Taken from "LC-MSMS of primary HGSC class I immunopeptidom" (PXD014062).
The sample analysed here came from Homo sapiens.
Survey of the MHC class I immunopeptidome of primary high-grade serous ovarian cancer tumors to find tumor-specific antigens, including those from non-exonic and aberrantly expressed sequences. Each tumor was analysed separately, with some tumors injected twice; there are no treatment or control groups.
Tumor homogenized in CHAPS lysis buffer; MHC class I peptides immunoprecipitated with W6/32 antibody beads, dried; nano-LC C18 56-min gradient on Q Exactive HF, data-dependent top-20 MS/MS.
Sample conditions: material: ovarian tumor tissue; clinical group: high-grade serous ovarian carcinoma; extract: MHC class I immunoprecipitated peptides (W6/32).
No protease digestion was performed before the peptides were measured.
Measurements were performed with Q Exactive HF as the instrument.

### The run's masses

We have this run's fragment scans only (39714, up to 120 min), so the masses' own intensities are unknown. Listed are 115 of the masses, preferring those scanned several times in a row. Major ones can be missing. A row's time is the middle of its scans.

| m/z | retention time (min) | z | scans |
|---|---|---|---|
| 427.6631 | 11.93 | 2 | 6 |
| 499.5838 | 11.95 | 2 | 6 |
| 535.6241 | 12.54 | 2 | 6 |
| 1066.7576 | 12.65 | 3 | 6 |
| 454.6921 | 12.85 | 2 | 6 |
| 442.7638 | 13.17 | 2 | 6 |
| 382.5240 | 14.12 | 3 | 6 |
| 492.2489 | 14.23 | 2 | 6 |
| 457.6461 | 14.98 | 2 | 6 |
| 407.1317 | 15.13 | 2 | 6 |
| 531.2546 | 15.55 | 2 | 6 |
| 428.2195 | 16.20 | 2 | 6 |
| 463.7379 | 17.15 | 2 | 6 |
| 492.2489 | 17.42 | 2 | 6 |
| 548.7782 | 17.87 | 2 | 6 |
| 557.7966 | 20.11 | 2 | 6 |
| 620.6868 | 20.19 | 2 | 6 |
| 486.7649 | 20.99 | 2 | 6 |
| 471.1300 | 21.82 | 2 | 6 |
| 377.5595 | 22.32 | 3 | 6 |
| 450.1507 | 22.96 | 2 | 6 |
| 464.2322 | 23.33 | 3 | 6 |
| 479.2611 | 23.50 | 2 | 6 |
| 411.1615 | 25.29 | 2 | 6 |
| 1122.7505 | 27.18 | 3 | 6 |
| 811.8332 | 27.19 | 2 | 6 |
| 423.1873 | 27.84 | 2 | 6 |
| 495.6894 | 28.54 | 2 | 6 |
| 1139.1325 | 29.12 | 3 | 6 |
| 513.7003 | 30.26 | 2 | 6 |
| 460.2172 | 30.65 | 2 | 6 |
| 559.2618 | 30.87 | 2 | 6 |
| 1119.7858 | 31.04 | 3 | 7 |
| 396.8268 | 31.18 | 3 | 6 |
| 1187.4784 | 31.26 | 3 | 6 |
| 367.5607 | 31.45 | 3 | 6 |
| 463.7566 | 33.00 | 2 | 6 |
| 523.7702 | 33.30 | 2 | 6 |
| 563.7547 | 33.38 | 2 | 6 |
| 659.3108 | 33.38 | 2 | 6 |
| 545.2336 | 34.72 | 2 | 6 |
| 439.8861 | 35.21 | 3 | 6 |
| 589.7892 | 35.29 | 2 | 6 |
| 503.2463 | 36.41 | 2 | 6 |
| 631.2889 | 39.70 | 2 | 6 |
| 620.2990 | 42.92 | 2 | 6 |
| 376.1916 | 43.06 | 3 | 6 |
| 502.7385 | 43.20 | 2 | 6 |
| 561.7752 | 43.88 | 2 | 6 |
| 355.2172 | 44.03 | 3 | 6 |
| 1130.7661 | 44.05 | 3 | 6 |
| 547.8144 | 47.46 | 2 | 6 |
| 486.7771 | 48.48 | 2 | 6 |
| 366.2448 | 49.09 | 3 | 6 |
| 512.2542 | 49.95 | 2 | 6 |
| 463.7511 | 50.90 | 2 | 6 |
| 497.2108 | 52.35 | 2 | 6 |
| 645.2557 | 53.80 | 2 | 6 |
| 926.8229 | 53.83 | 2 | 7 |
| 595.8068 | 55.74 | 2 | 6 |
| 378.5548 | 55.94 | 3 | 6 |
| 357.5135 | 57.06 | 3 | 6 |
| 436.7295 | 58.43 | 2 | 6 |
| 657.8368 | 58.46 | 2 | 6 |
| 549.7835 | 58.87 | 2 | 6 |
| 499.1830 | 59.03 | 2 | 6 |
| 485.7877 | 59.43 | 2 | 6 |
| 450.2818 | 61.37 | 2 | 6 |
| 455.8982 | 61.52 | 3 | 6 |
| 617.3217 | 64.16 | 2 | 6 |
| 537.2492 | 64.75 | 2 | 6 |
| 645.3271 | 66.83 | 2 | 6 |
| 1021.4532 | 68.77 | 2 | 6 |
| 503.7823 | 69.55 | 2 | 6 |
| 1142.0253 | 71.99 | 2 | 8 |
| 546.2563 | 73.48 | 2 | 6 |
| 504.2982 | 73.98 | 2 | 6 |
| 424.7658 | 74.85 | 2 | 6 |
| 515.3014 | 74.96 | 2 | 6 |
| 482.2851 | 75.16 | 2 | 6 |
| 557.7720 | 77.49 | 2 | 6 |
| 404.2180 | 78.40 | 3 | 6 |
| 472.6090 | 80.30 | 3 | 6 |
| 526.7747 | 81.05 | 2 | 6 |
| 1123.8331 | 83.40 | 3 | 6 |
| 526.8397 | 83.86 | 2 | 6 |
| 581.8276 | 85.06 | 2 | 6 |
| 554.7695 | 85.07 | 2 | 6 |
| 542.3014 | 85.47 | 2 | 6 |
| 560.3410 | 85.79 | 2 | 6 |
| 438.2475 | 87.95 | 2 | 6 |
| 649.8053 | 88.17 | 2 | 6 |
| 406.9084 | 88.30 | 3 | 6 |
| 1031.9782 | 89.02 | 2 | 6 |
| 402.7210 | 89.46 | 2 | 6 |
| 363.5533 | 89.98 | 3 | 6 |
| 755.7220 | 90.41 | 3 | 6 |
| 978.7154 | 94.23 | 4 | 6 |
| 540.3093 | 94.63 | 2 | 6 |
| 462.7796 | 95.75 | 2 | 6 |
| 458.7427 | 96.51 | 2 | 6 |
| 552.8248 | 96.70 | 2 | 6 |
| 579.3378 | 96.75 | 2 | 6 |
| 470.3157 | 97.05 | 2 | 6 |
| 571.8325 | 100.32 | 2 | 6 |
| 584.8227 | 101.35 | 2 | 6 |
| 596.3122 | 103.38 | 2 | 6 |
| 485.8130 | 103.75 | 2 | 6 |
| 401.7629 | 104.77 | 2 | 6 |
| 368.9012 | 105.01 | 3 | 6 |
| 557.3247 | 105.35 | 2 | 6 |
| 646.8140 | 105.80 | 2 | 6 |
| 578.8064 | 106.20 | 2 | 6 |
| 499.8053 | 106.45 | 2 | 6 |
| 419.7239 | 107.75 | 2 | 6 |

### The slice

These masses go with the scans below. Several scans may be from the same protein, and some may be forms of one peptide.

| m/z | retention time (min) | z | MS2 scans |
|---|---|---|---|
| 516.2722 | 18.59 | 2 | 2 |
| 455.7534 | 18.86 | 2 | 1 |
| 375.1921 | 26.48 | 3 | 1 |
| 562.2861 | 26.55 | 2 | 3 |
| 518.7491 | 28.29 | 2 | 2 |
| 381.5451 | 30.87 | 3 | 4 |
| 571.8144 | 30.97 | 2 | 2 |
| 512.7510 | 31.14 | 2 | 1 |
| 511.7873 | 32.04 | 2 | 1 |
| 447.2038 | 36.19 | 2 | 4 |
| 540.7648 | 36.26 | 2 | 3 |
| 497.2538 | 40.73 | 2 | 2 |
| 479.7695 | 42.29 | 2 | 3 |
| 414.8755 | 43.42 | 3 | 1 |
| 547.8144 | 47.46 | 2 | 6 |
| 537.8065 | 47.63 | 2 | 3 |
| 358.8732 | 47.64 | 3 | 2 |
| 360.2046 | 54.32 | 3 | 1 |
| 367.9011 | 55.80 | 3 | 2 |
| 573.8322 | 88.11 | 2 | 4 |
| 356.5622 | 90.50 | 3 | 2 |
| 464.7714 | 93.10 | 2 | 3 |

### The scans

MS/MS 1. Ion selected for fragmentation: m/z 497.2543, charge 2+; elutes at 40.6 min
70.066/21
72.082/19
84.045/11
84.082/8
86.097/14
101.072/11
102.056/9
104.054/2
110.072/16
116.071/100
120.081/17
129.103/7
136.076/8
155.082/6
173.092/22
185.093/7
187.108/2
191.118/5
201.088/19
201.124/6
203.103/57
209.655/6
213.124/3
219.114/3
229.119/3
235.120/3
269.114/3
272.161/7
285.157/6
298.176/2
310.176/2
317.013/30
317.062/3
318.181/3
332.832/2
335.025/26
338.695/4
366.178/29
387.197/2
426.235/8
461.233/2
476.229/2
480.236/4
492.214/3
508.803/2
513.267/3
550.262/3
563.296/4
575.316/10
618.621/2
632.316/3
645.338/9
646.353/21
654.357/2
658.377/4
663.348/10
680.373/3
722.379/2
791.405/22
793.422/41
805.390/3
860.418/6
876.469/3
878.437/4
What it could be:
1. VEHPSLQSP	0.99
Source protein: HLA class II histocompatibility antigen, DQ beta 2 chain (HLA-DQB2, P05538)
Assignments: y1+ (116.071), y2+ (203.103), b2+ (229.119), b3+ (366.178), b5+ (550.262), b6+ (663.348), b7+ (791.405), b8+ (878.437), y2-H2O+ (185.093), y4-H2O+ (426.235), y5-H2O+ (513.267), b6-H2O+ (645.338), b7-H2O++ (387.197), a2+ (201.124), int. HP (235.120), int. PSL (298.176), imm P (70.066), imm V (72.082), imm E-H2O (84.045), imm L/I (86.097), imm Q (101.072), imm E (102.056), imm H (110.072)

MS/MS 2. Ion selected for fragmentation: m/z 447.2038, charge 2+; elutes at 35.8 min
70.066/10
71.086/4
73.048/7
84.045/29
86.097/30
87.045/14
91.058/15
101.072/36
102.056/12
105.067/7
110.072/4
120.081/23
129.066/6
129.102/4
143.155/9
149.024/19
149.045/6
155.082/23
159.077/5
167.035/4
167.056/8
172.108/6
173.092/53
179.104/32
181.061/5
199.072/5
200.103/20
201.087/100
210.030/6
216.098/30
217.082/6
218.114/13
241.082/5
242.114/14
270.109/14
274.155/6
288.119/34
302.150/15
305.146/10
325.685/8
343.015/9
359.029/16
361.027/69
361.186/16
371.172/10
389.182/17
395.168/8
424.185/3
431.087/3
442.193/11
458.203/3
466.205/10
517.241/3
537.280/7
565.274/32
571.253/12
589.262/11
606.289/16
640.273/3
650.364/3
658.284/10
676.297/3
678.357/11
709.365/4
What it could be:
1. AESPGFSQA	0.99
Source protein: F-BAR and double SH3 domains protein 2 (FCHSD2, O94868)
Assignments: y2+ (218.114), y3+ (305.146), y6+ (606.289), b2+ (201.087), b3+ (288.119), b5+ (442.193), b6+ (589.262), b7+ (676.297), y2-H2O+ (200.103), b3-H2O+ (270.109), b5-H2O+ (424.185), b6-H2O+ (571.253), b7-H2O+ (658.284), a2+ (173.092), int. SPG (242.114), int. PGF (302.150), int. SPGF (389.182), int. PGFSQ (517.241), imm P (70.066), imm E-H2O (84.045), imm Q (101.072), imm E (102.056), imm F (120.081)

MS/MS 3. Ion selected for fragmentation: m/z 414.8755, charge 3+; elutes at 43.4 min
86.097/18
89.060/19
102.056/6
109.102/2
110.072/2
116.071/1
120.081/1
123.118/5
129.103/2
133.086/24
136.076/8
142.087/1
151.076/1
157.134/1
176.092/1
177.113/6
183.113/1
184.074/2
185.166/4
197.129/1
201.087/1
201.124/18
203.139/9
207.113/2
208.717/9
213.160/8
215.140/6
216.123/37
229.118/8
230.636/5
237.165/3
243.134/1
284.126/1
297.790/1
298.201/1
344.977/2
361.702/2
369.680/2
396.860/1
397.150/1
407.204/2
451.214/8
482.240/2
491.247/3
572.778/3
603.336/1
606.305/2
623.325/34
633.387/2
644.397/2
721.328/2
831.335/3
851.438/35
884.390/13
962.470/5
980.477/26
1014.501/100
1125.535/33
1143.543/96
What it could be:
1. VEIYDRREY	0.95
Source protein: Integrin beta-7 (ITGB7, P26010)
Assignments: y4+ (623.325), y5++ (369.680), y6++ (451.214), y7+ (1014.501), y8+ (1143.543), b2+ (229.118), y4-NH3+ (606.305), y5-NH3+ (721.328), y6-NH3+ (884.390), y8-H2O+ (1125.535), a2+ (201.124), int. EI-CO (215.140), int. EI (243.134), imm L/I (86.097), imm E (102.056), imm Y (136.076)

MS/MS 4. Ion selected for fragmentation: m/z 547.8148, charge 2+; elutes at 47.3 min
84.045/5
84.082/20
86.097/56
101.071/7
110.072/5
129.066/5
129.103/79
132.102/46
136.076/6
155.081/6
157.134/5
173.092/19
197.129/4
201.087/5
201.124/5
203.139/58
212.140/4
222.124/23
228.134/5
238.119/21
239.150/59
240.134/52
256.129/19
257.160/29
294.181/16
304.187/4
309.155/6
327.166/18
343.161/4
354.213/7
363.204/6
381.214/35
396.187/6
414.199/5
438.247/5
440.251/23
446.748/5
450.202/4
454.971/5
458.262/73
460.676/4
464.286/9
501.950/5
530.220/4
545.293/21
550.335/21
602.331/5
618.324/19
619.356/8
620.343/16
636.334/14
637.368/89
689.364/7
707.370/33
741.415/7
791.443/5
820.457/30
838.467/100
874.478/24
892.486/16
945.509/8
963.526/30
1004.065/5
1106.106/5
What it could be:
1. KQPPVSPGTAL	0.99
Source protein: High mobility group protein HMG-I/HMG-Y (HMGA1, P17096)
Assignments: y1+ (132.102), y2+ (203.139), y3+ (304.187), y5+ (458.262), y6+ (545.293), y8+ (741.415), y9+ (838.467), b2+ (257.160), b3+ (354.213), b5+ (550.335), b6+ (637.368), b8+ (791.443), b9+ (892.486), b9++ (446.748), b10+ (963.526), y5-H2O+ (440.251), y9-H2O+ (820.457), b2-H2O+ (239.150), b2-NH3+ (240.134), b6-H2O+ (619.356), b6-NH3+ (620.343), b9-H2O+ (874.478), b10-H2O+ (945.509), int. PG (155.081), int. TA (173.092), int. PV (197.129), int. PGT-H2O (238.119), int. PGT (256.129), int. PPV (294.181), int. PGTA (327.166), int. SPGT (343.161), int. PPVS (381.214), imm Q-NH3 (84.045), imm K-NH3 (84.082), imm L/I (86.097), imm Q (101.071)

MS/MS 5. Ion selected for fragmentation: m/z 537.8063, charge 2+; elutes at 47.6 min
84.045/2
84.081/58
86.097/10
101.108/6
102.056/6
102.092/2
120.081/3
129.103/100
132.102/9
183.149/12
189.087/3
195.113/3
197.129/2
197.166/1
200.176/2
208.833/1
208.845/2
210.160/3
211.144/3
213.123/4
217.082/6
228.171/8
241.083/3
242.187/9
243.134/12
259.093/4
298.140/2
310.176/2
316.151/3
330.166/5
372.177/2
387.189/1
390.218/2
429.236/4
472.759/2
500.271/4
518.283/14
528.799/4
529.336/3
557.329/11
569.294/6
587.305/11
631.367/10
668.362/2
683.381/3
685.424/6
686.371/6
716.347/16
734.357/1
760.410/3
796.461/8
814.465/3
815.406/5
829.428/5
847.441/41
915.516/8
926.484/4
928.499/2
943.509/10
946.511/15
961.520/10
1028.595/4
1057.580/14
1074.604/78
What it could be:
1. KVSELKEEL	0.99
Source protein: Heterogeneous nuclear ribonucleoprotein U (HNRNPU, Q00839)
Assignments: y1+ (132.102), y4+ (518.283), y5+ (631.367), y6+ (760.410), y7+ (847.441), y8+ (946.511), b2+ (228.171), b5+ (557.329), b6+ (685.424), b7+ (814.465), b8+ (943.509), y2-H2O+ (243.134), y3-H2O+ (372.177), y4-H2O+ (500.271), y7-H2O+ (829.428), y8-H2O+ (928.499), b2-H2O+ (210.160), b2-NH3+ (211.144), b7-H2O+ (796.461), b8-NH3+ (926.484), a1+ (101.108), a2+ (200.176), a5+ (529.336), a8+ (915.516), prec-H2O++ (528.799), prec+ (1074.604), int. VSE-H2O (298.140), int. VSE (316.151), int. SEL (330.166), int. KEE (387.189), int. VSEL (429.236), imm E-H2O (84.045), imm K-NH3 (84.081), imm L/I (86.097), imm E (102.056)

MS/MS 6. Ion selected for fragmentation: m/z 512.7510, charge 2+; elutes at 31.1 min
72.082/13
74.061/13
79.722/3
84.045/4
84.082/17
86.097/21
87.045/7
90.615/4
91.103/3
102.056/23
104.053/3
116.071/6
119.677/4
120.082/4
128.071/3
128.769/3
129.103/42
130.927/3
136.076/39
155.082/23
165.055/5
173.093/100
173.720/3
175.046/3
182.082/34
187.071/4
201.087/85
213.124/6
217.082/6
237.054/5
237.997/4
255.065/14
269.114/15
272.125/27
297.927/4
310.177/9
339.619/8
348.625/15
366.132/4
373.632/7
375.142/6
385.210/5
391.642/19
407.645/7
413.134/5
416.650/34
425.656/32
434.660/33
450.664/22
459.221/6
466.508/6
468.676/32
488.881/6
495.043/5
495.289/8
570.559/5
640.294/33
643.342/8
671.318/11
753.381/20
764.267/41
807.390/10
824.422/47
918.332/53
What it could be:
1. AEALKENSY	0.99
Source protein: Tropomodulin-1 (TMOD1, P28289)
Assignments: y1+ (182.082), y2+ (269.114), y5+ (640.294), y6+ (753.381), y7+ (824.422), b2+ (201.087), b3+ (272.125), b4+ (385.210), y3-NH3+ (366.132), y7-NH3+ (807.390), b5-H2O+ (495.289), a2+ (173.093), int. KENS (459.221), imm E-H2O (84.045), imm K-NH3 (84.082), imm L/I (86.097), imm E (102.056), imm Y (136.076)

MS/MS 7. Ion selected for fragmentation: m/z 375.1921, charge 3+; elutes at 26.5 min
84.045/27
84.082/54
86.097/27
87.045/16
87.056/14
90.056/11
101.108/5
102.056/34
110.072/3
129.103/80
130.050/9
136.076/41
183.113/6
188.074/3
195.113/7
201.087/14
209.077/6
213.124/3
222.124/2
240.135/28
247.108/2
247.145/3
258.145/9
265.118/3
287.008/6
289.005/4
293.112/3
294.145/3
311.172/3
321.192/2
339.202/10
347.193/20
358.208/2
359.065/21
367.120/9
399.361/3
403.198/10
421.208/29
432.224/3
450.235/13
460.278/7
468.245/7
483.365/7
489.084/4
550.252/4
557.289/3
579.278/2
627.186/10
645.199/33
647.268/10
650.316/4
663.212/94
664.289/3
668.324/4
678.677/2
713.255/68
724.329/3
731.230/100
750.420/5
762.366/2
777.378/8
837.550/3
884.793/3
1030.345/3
What it could be:
1. KEYENLKEA	0.99
Source protein: E3 ubiquitin-protein ligase TRAIP (TRAIP, Q9BWF2)
Assignments: y1+ (90.056), y3+ (347.193), y4+ (460.278), b2+ (258.145), b3+ (421.208), b4+ (550.252), b5+ (664.289), b6+ (777.378), y2-H2O+ (201.087), y5-NH3+ (557.289), b2-H2O+ (240.135), b3-H2O+ (403.198), b5-NH3+ (647.268), a1+ (101.108), imm E-H2O (84.045), imm K-NH3 (84.082), imm L/I (86.097), imm N (87.056), imm E (102.056), imm Y (136.076)

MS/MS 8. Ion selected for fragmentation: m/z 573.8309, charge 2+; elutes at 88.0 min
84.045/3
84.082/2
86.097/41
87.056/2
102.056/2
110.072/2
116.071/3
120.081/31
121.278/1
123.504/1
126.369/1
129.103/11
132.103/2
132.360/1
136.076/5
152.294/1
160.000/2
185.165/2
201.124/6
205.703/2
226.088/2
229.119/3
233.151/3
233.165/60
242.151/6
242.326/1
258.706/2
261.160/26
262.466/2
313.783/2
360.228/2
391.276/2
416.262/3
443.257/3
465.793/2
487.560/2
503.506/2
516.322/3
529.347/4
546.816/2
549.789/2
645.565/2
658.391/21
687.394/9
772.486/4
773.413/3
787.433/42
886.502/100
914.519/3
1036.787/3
What it could be:
1. FIVEEIQRI	0.99
Source protein: Sorting nexin-14 (SNX14, Q9Y5W7)
Assignments: y1+ (132.103), y3+ (416.262), y4+ (529.347), y5+ (658.391), y6+ (787.433), y7+ (886.502), b2+ (261.160), b3+ (360.228), a2+ (233.165), int. VE-CO (201.124), int. VE (229.119), int. IQ (242.151), imm E-H2O (84.045), imm L/I (86.097), imm E (102.056), imm F (120.081)

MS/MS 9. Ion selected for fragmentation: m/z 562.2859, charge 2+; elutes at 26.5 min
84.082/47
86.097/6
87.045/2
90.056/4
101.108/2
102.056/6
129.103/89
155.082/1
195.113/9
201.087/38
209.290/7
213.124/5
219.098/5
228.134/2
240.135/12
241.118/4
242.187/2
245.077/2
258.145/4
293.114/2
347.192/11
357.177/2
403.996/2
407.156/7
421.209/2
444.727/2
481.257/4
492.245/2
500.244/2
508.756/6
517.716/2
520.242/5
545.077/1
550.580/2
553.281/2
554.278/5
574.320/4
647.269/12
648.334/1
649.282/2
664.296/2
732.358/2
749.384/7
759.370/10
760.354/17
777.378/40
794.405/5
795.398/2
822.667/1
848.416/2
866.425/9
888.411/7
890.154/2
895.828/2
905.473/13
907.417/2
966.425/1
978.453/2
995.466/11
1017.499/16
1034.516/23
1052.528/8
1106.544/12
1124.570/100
The same neutral mass as scan 7, in a different charge state and at about the same time. The peaks in common include scan 7's b2+, b3+, b5+, b6+, y1+ and y3+.
What it could be:
1. KEYENLKEA	0.99
Source protein: E3 ubiquitin-protein ligase TRAIP (TRAIP, Q9BWF2)
Assignments: y1+ (90.056), y2+ (219.098), y3+ (347.192), y5+ (574.320), y7+ (866.425), y8+ (995.466), b2+ (258.145), b3+ (421.209), b5+ (664.296), b6+ (777.378), b7+ (905.473), b8+ (1034.516), y2-H2O+ (201.087), y7-H2O+ (848.416), b2-H2O+ (240.135), b2-NH3+ (241.118), b5-NH3+ (647.269), b6-H2O+ (759.370), b6-NH3+ (760.354), b7-NH3++ (444.727), b8-NH3+ (1017.499), b8-H2O++ (508.756), a1+ (101.108), a6+ (749.384), prec-H2O++ (553.281), int. NL (228.134), int. LK (242.187), int. EY (293.114), int. ENL (357.177), int. YEN (407.156), int. YENL (520.242), imm K-NH3 (84.082), imm L/I (86.097), imm E (102.056)

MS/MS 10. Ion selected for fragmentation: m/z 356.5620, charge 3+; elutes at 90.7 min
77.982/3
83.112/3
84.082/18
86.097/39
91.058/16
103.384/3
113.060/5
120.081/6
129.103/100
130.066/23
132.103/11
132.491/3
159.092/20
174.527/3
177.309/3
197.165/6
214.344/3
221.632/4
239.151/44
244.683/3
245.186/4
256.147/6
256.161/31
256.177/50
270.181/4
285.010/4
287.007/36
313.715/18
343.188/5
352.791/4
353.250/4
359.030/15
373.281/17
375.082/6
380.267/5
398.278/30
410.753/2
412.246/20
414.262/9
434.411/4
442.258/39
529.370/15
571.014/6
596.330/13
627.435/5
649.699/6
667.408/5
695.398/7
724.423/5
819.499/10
What it could be:
1. VRWPGVKLL	0.99
Source protein: General vesicular transport factor p115 (USO1, O60763)
Assignments: y1+ (132.103), y2+ (245.186), y3+ (373.281), y5+ (529.370), y6++ (313.715), b2+ (256.177), b3+ (442.258), b3++ (221.632), b5+ (596.330), b6+ (695.398), b7++ (412.246), b2-NH3+ (239.151), a3+ (414.262), a6+ (667.408), int. RW (343.188), int. GVKL (398.278), imm K-NH3 (84.082), imm L/I (86.097), imm W (159.092)

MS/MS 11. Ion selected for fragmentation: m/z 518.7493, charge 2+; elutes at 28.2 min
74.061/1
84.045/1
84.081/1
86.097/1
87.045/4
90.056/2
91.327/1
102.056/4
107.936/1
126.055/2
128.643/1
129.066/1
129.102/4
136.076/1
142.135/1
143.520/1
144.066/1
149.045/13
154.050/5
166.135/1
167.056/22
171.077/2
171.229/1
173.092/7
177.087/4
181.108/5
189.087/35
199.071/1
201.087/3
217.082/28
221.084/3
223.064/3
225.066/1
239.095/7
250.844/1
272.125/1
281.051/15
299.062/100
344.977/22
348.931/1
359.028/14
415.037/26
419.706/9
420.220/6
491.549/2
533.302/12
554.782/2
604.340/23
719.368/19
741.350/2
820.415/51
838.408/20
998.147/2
What it could be:
1. SETDALRSSA	0.99
Source protein: Eukaryotic translation initiation factor 4 gamma 3 (EIF4G3, O43432)
Assignments: y1+ (90.056), y2+ (177.087), y4+ (420.220), y5+ (533.302), y6+ (604.340), y7+ (719.368), y8+ (820.415), b2+ (217.082), b2-H2O+ (199.071), a2+ (189.087), imm T (74.061), imm E-H2O (84.045), imm L/I (86.097), imm E (102.056)

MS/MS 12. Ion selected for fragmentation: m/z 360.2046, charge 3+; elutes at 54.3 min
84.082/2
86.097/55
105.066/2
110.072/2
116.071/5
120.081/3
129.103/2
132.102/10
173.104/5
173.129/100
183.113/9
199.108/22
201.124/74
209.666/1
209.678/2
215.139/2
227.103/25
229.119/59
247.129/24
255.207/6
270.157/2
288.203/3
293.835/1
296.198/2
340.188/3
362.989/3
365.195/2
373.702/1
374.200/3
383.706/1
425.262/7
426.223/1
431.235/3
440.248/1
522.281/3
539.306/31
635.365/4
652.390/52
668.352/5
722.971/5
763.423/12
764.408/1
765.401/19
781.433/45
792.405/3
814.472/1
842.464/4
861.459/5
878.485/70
What it could be:
1. SIPEINHRL	0.99
Source protein: Carbohydrate sulfotransferase 11 (CHST11, Q9NPF2)
Assignments: y1+ (132.102), y2+ (288.203), y3+ (425.262), y4+ (539.306), y4++ (270.157), y5+ (652.390), y6+ (781.433), y7+ (878.485), b2+ (201.124), y4-NH3+ (522.281), y5-NH3+ (635.365), y6-H2O+ (763.423), y6-NH3+ (764.408), y7-NH3+ (861.459), y7-NH3++ (431.235), b2-H2O+ (183.113), a2+ (173.129), int. PE-CO (199.108), int. PE (227.103), int. IPE (340.188), int. INH (365.195), imm L/I (86.097), imm H (110.072)

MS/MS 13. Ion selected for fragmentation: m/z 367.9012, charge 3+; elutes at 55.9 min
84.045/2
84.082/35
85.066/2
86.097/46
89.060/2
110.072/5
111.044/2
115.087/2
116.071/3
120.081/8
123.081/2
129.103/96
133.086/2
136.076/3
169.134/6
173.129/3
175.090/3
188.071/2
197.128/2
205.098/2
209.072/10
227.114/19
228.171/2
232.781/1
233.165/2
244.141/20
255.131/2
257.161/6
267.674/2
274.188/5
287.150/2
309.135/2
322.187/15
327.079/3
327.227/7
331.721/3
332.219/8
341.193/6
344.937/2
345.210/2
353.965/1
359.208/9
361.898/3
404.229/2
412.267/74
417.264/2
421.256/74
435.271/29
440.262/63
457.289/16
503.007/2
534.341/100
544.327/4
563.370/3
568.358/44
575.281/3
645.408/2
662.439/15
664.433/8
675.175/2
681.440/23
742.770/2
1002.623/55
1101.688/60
What it could be:
1. SRPVKLFRV	0.99
Source protein: Splicing factor 3B subunit 3 (SF3B3, Q15393)
Assignments: y2+ (274.188), y3+ (421.256), y4+ (534.341), y4++ (267.674), y5+ (662.439), y5++ (331.721), b2+ (244.141), b3+ (341.193), b4+ (440.262), b5+ (568.358), b6+ (681.440), y2-NH3+ (257.161), y3-NH3+ (404.229), y5-NH3+ (645.408), b2-NH3+ (227.114), b6-H2O++ (332.219), a4+ (412.267), prec-H2O+++ (361.898), prec+ (1101.688), int. PV-CO (169.134), int. PV (197.128), int. VK (228.171), int. LFR (417.264), imm K-NH3 (84.082), imm L/I (86.097), imm F (120.081)

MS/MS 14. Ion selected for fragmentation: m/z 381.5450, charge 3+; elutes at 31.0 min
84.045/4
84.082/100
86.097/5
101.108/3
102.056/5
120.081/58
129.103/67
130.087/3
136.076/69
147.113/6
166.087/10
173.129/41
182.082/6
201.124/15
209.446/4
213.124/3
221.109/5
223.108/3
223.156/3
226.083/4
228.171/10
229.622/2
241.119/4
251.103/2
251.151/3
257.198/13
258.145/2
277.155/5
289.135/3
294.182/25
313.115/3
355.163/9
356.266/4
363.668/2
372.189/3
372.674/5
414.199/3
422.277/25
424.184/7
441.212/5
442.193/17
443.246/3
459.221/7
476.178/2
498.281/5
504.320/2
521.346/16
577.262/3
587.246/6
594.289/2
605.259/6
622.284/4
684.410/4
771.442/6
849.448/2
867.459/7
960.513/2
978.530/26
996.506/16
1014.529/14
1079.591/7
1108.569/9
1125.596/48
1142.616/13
What it could be:
1. KENSYVKKF	0.99
Source protein: Tropomodulin-1 (TMOD1, P28289)
Assignments: y1+ (166.087), y2+ (294.182), y3+ (422.277), y4+ (521.346), y5+ (684.410), y6+ (771.442), y7++ (443.246), y8+ (1014.529), b2+ (258.145), b3+ (372.189), b4+ (459.221), b5+ (622.284), b7+ (849.448), y2-NH3+ (277.155), y4-NH3+ (504.320), b2-NH3+ (241.119), b3-NH3+ (355.163), b4-H2O+ (441.212), b4-NH3+ (442.193), b4-H2O++ (221.109), b5-NH3+ (605.259), b8-NH3+ (960.513), a1+ (101.108), a5+ (594.289), prec+ (1142.616), int. SY-CO (223.108), int. VK (228.171), int. SY (251.103), int. KK (257.198), int. VKK (356.266), imm E-H2O (84.045), imm K-NH3 (84.082), imm E (102.056), imm F (120.081), imm Y (136.076)

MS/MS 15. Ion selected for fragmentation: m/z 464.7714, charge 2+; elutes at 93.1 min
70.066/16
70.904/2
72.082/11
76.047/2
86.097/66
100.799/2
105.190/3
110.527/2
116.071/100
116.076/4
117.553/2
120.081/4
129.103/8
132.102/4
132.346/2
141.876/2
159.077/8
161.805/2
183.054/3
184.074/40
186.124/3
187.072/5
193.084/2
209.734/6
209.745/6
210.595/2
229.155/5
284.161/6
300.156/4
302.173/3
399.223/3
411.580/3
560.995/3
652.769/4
What it could be:
1. GEIVSTLLP	0.70
2. other	0.30
Source protein: General vesicular transport factor p115 (USO1, O60763), if the peptide is right
Assignments: y1+ (116.071), y2+ (229.155), b2+ (187.072), b3+ (300.156), b4+ (399.223), a2+ (159.077), int. STL-H2O (284.161), int. STL (302.173), imm P (70.066), imm V (72.082), imm L/I (86.097)

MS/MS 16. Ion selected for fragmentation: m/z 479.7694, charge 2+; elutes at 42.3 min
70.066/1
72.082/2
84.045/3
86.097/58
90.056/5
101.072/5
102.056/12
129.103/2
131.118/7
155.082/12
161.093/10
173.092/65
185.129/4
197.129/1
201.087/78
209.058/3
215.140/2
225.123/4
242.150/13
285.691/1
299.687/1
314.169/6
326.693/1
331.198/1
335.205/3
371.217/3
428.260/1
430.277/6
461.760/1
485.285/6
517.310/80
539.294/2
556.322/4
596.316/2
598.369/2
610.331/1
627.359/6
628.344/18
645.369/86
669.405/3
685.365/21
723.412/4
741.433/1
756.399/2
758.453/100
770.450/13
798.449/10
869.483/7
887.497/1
What it could be:
1. AELQSRLAA	0.99
Source protein: Trafficking protein particle complex subunit 5 (TRAPPC5, Q8IUR0)
Assignments: y1+ (90.056), y2+ (161.093), y4+ (430.277), y5+ (517.310), y6+ (645.369), y7+ (758.453), y8+ (887.497), b2+ (201.087), b3+ (314.169), b6+ (685.365), b7+ (798.449), b8+ (869.483), y6-H2O+ (627.359), y6-NH3+ (628.344), y7-NH3+ (741.433), y7-NH3++ (371.217), a2+ (173.092), a7+ (770.450), int. LA (185.129), int. LQ (242.150), int. SRLA (428.260), int. LQSR (485.285), imm E-H2O (84.045), imm L/I (86.097), imm Q (101.072), imm E (102.056)

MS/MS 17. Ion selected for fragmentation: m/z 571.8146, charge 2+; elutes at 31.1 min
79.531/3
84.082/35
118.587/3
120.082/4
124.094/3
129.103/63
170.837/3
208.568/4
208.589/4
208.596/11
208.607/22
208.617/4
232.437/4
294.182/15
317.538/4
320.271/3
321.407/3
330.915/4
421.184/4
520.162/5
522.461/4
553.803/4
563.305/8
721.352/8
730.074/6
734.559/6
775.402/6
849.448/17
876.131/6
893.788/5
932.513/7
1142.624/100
What it could be:
1. KENSYVKKF	0.90
Source protein: Tropomodulin-1 (TMOD1, P28289)
Assignments: y2+ (294.182), b6+ (721.352), b7+ (849.448), prec-NH3++ (563.305), prec+ (1142.624), imm K-NH3 (84.082), imm F (120.082)

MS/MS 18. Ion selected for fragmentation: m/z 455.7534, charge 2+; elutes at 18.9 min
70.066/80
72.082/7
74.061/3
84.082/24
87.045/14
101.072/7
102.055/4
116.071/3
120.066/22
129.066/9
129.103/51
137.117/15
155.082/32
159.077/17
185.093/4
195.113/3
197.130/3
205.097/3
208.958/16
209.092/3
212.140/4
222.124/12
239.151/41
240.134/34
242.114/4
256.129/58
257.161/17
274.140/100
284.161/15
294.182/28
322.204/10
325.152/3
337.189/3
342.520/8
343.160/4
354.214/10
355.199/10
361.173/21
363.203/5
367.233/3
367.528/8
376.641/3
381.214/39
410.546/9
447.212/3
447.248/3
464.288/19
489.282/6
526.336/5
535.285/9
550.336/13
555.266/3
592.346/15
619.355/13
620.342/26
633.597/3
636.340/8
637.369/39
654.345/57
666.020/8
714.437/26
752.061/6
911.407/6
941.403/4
Against scan 4, the neutral mass is about 184.12 Da lighter. The peaks in common include that scan's b2+, b3+, b5+ and b6+. Shifted by that mass: scan 4's y3+ to 120.066 (y1+ here), y5+ to 274.140 (y3+ here), y6+ to 361.173 (y4+ here), y9+ to 654.345 (y7+ here).
What it could be:
1. KQPPVSPGT	0.99
Source protein: High mobility group protein HMG-I/HMG-Y (HMGA1, P17096)
Assignments: y1+ (120.066), y3+ (274.140), y4+ (361.173), y7+ (654.345), b2+ (257.161), b3+ (354.214), b5+ (550.336), b6+ (637.369), y1-H2O+ (102.055), y2-H2O+ (159.077), y3-H2O+ (256.129), y4-H2O+ (343.160), y7-H2O+ (636.340), b2-H2O+ (239.151), b2-NH3+ (240.134), b3-NH3+ (337.189), b6-H2O+ (619.355), b6-NH3+ (620.342), int. PG (155.082), int. SP (185.093), int. PP (195.113), int. PV (197.130), int. SPG (242.114), int. PVS (284.161), int. PPV (294.182), int. PPVS (381.214), int. PPVSPG (535.285), imm P (70.066), imm V (72.082), imm T (74.061), imm K-NH3 (84.082), imm Q (101.072)

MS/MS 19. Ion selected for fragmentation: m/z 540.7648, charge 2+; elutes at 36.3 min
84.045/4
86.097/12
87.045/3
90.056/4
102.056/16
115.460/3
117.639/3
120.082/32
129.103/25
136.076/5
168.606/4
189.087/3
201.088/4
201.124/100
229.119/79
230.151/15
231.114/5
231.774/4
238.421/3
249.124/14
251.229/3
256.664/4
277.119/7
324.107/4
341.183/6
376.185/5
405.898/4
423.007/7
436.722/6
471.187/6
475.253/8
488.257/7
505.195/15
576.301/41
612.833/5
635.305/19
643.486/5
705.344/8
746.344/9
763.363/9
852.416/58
What it could be:
1. VEFETKEQA	0.99
Source protein: La-related protein 7 (LARP7, Q4G0J3)
Assignments: y1+ (90.056), y4+ (475.253), y5+ (576.301), y6+ (705.344), y7+ (852.416), b2+ (229.119), b3+ (376.185), y2-NH3+ (201.088), a2+ (201.124), int. TK (230.151), int. EF-CO (249.124), int. EF (277.119), imm E-H2O (84.045), imm E (102.056), imm F (120.082)

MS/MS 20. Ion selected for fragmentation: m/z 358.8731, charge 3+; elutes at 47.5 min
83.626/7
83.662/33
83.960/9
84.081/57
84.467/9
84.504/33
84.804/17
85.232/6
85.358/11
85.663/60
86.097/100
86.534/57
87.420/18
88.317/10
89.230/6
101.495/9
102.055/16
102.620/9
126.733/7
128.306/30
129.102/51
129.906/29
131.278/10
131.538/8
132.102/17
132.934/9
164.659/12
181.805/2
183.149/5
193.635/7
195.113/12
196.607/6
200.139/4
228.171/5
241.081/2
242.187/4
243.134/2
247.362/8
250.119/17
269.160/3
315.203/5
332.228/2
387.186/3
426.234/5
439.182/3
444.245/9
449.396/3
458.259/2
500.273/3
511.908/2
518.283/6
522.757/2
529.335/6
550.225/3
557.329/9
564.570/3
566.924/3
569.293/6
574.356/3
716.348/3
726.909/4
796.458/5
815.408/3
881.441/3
The same neutral mass as scan 5, at another charge and at about the same time. Recurring here: that scan's b2+, b5+, y1+ and y4+.
What it could be:
1. KVSELKEEL	0.99
Source protein: Heterogeneous nuclear ribonucleoprotein U (HNRNPU, Q00839)
Assignments: y1+ (132.102), y4+ (518.283), b2+ (228.171), b3+ (315.203), b4+ (444.245), b5+ (557.329), y2-H2O+ (243.134), y4-H2O+ (500.273), b4-H2O+ (426.234), b7-H2O+ (796.458), a5+ (529.335), int. KEE (387.186), int. SELK (458.259), imm K-NH3 (84.081), imm L/I (86.097), imm E (102.055)

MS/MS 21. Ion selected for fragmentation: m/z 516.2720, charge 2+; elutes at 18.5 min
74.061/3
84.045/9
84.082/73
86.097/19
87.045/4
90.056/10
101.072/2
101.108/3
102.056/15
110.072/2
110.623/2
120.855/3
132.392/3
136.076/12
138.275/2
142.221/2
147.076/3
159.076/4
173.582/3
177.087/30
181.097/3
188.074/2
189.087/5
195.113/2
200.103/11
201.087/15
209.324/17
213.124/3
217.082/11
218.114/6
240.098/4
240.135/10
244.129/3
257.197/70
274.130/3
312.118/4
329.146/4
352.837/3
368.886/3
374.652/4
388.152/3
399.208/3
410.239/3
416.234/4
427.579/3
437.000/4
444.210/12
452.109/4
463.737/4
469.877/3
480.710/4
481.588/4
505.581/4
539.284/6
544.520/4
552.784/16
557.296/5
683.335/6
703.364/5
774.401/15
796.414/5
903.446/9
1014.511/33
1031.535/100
What it could be:
1. KEADKLEQA	0.95
Source protein: Trafficking protein particle complex subunit 5 (TRAPPC5, Q8IUR0)
Assignments: y1+ (90.056), y2+ (218.114), y6+ (703.364), y7+ (774.401), y8+ (903.446), b4+ (444.210), y2-H2O+ (200.103), y2-NH3+ (201.087), y3-H2O+ (329.146), b2-H2O+ (240.135), b7-NH3++ (399.208), a1+ (101.108), prec+ (1031.535), imm E-H2O (84.045), imm K-NH3 (84.082), imm L/I (86.097), imm Q (101.072), imm E (102.056)

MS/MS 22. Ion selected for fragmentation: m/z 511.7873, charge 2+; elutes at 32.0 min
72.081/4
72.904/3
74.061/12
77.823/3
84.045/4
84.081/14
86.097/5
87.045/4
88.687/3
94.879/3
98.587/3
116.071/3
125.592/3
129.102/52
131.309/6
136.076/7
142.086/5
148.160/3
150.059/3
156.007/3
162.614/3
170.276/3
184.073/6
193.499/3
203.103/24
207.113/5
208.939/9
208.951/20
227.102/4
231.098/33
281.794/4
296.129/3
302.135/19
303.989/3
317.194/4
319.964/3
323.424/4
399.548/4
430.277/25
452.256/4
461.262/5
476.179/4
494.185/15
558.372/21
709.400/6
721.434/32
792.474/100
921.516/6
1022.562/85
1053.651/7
What it could be:
1. TEAYKLRAA	0.99
Source protein: Peroxisomal acyl-coenzyme A oxidase 1 (ACOX1, Q15067)
Assignments: y3+ (317.194), y4+ (430.277), y5+ (558.372), y6+ (721.434), y7+ (792.474), y8+ (921.516), y8++ (461.262), b2+ (231.098), b3+ (302.135), y8-H2O++ (452.256), a1+ (74.061), a2+ (203.103), prec+ (1022.562), imm E-H2O (84.045), imm K-NH3 (84.081), imm L/I (86.097), imm Y (136.076)

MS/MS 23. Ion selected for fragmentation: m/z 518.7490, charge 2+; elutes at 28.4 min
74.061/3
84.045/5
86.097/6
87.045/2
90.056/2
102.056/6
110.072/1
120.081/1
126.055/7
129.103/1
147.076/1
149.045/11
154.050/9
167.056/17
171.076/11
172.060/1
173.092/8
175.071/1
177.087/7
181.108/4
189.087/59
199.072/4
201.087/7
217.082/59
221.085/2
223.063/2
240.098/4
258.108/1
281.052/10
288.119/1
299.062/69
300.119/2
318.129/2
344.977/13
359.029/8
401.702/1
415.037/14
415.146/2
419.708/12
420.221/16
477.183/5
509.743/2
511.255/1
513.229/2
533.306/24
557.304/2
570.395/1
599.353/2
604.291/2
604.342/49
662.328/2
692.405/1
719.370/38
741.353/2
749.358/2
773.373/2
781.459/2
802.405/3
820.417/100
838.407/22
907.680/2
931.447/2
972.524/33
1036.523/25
The same precursor as scan 11 and at about the same time. Recurring here: that scan's b2+, y1+, y2+, y4+, y5+, y6+, y7+ and y8+.
What it could be:
1. SETDALRSSA	0.99
Source protein: Eukaryotic translation initiation factor 4 gamma 3 (EIF4G3, O43432)
Assignments: y1+ (90.056), y2+ (177.087), y4+ (420.221), y5+ (533.306), y6+ (604.342), y7+ (719.370), y8+ (820.417), b2+ (217.082), b3+ (318.129), b7+ (773.373), y8-H2O+ (802.405), y8-H2O++ (401.702), y9-H2O+ (931.447), b2-H2O+ (199.072), b3-H2O+ (300.119), b4-H2O+ (415.146), a2+ (189.087), prec-H2O++ (509.743), int. SS-CO (147.076), int. SS (175.071), int. TDA (288.119), imm T (74.061), imm E-H2O (84.045), imm L/I (86.097), imm E (102.056)

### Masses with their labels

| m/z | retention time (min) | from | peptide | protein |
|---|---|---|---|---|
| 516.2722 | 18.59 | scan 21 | KEADKLEQA | TRAPPC5 |
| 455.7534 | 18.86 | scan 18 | KQPPVSPGT | HMGA1 |
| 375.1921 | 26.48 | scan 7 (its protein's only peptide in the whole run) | KEYENLKEA | TRAIP (rests on one peptide) |
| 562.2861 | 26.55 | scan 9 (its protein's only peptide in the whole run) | KEYENLKEA | TRAIP (rests on one peptide) |
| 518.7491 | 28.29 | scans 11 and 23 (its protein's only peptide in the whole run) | SETDALRSSA | EIF4G3 (rests on one peptide) |
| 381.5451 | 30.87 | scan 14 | KENSYVKKF | TMOD1 |
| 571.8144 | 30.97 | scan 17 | KENSYVKKF | TMOD1 |
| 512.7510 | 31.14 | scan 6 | AEALKENSY | TMOD1 |
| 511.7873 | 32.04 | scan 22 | TEAYKLRAA | ACOX1 |
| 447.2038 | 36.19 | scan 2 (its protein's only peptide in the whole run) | AESPGFSQA | FCHSD2 (rests on one peptide) |
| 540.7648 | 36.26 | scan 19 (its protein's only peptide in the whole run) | VEFETKEQA | LARP7 (rests on one peptide) |
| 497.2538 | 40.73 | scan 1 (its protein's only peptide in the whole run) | VEHPSLQSP | HLA-DQB2 (rests on one peptide) |
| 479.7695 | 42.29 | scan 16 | AELQSRLAA | TRAPPC5 |
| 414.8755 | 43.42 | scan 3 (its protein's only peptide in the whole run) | VEIYDRREY | ITGB7 (rests on one peptide) |
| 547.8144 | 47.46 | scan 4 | KQPPVSPGTAL | HMGA1 |
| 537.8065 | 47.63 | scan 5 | KVSELKEEL | HNRNPU |
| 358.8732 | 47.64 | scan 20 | KVSELKEEL | HNRNPU |
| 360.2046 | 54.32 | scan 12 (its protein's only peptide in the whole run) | SIPEINHRL | CHST11 (rests on one peptide) |
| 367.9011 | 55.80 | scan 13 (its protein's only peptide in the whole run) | SRPVKLFRV | SF3B3 (rests on one peptide) |
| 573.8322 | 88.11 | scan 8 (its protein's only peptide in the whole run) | FIVEEIQRI | SNX14 (rests on one peptide) |
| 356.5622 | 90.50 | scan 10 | VRWPGVKLL | USO1 |
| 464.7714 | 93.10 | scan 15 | GEIVSTLLP (uncertain) | USO1, if the peptide is right |

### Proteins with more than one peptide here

- Scans 4 and 18: 2 peptides of High mobility group protein HMG-I/HMG-Y (HMGA1, P17096). These scans cover residues 31-41 of its 107 residues.
- Scans 6, 14 and 17: 2 peptides of Tropomodulin-1 (TMOD1, P28289). These scans cover residues 217-229 of its 359 residues.
- Scans 16 and 21: 2 peptides of Trafficking protein particle complex subunit 5 (TRAPPC5, Q8IUR0). These scans cover residues 48-56 and 100-108 of its 188 residues.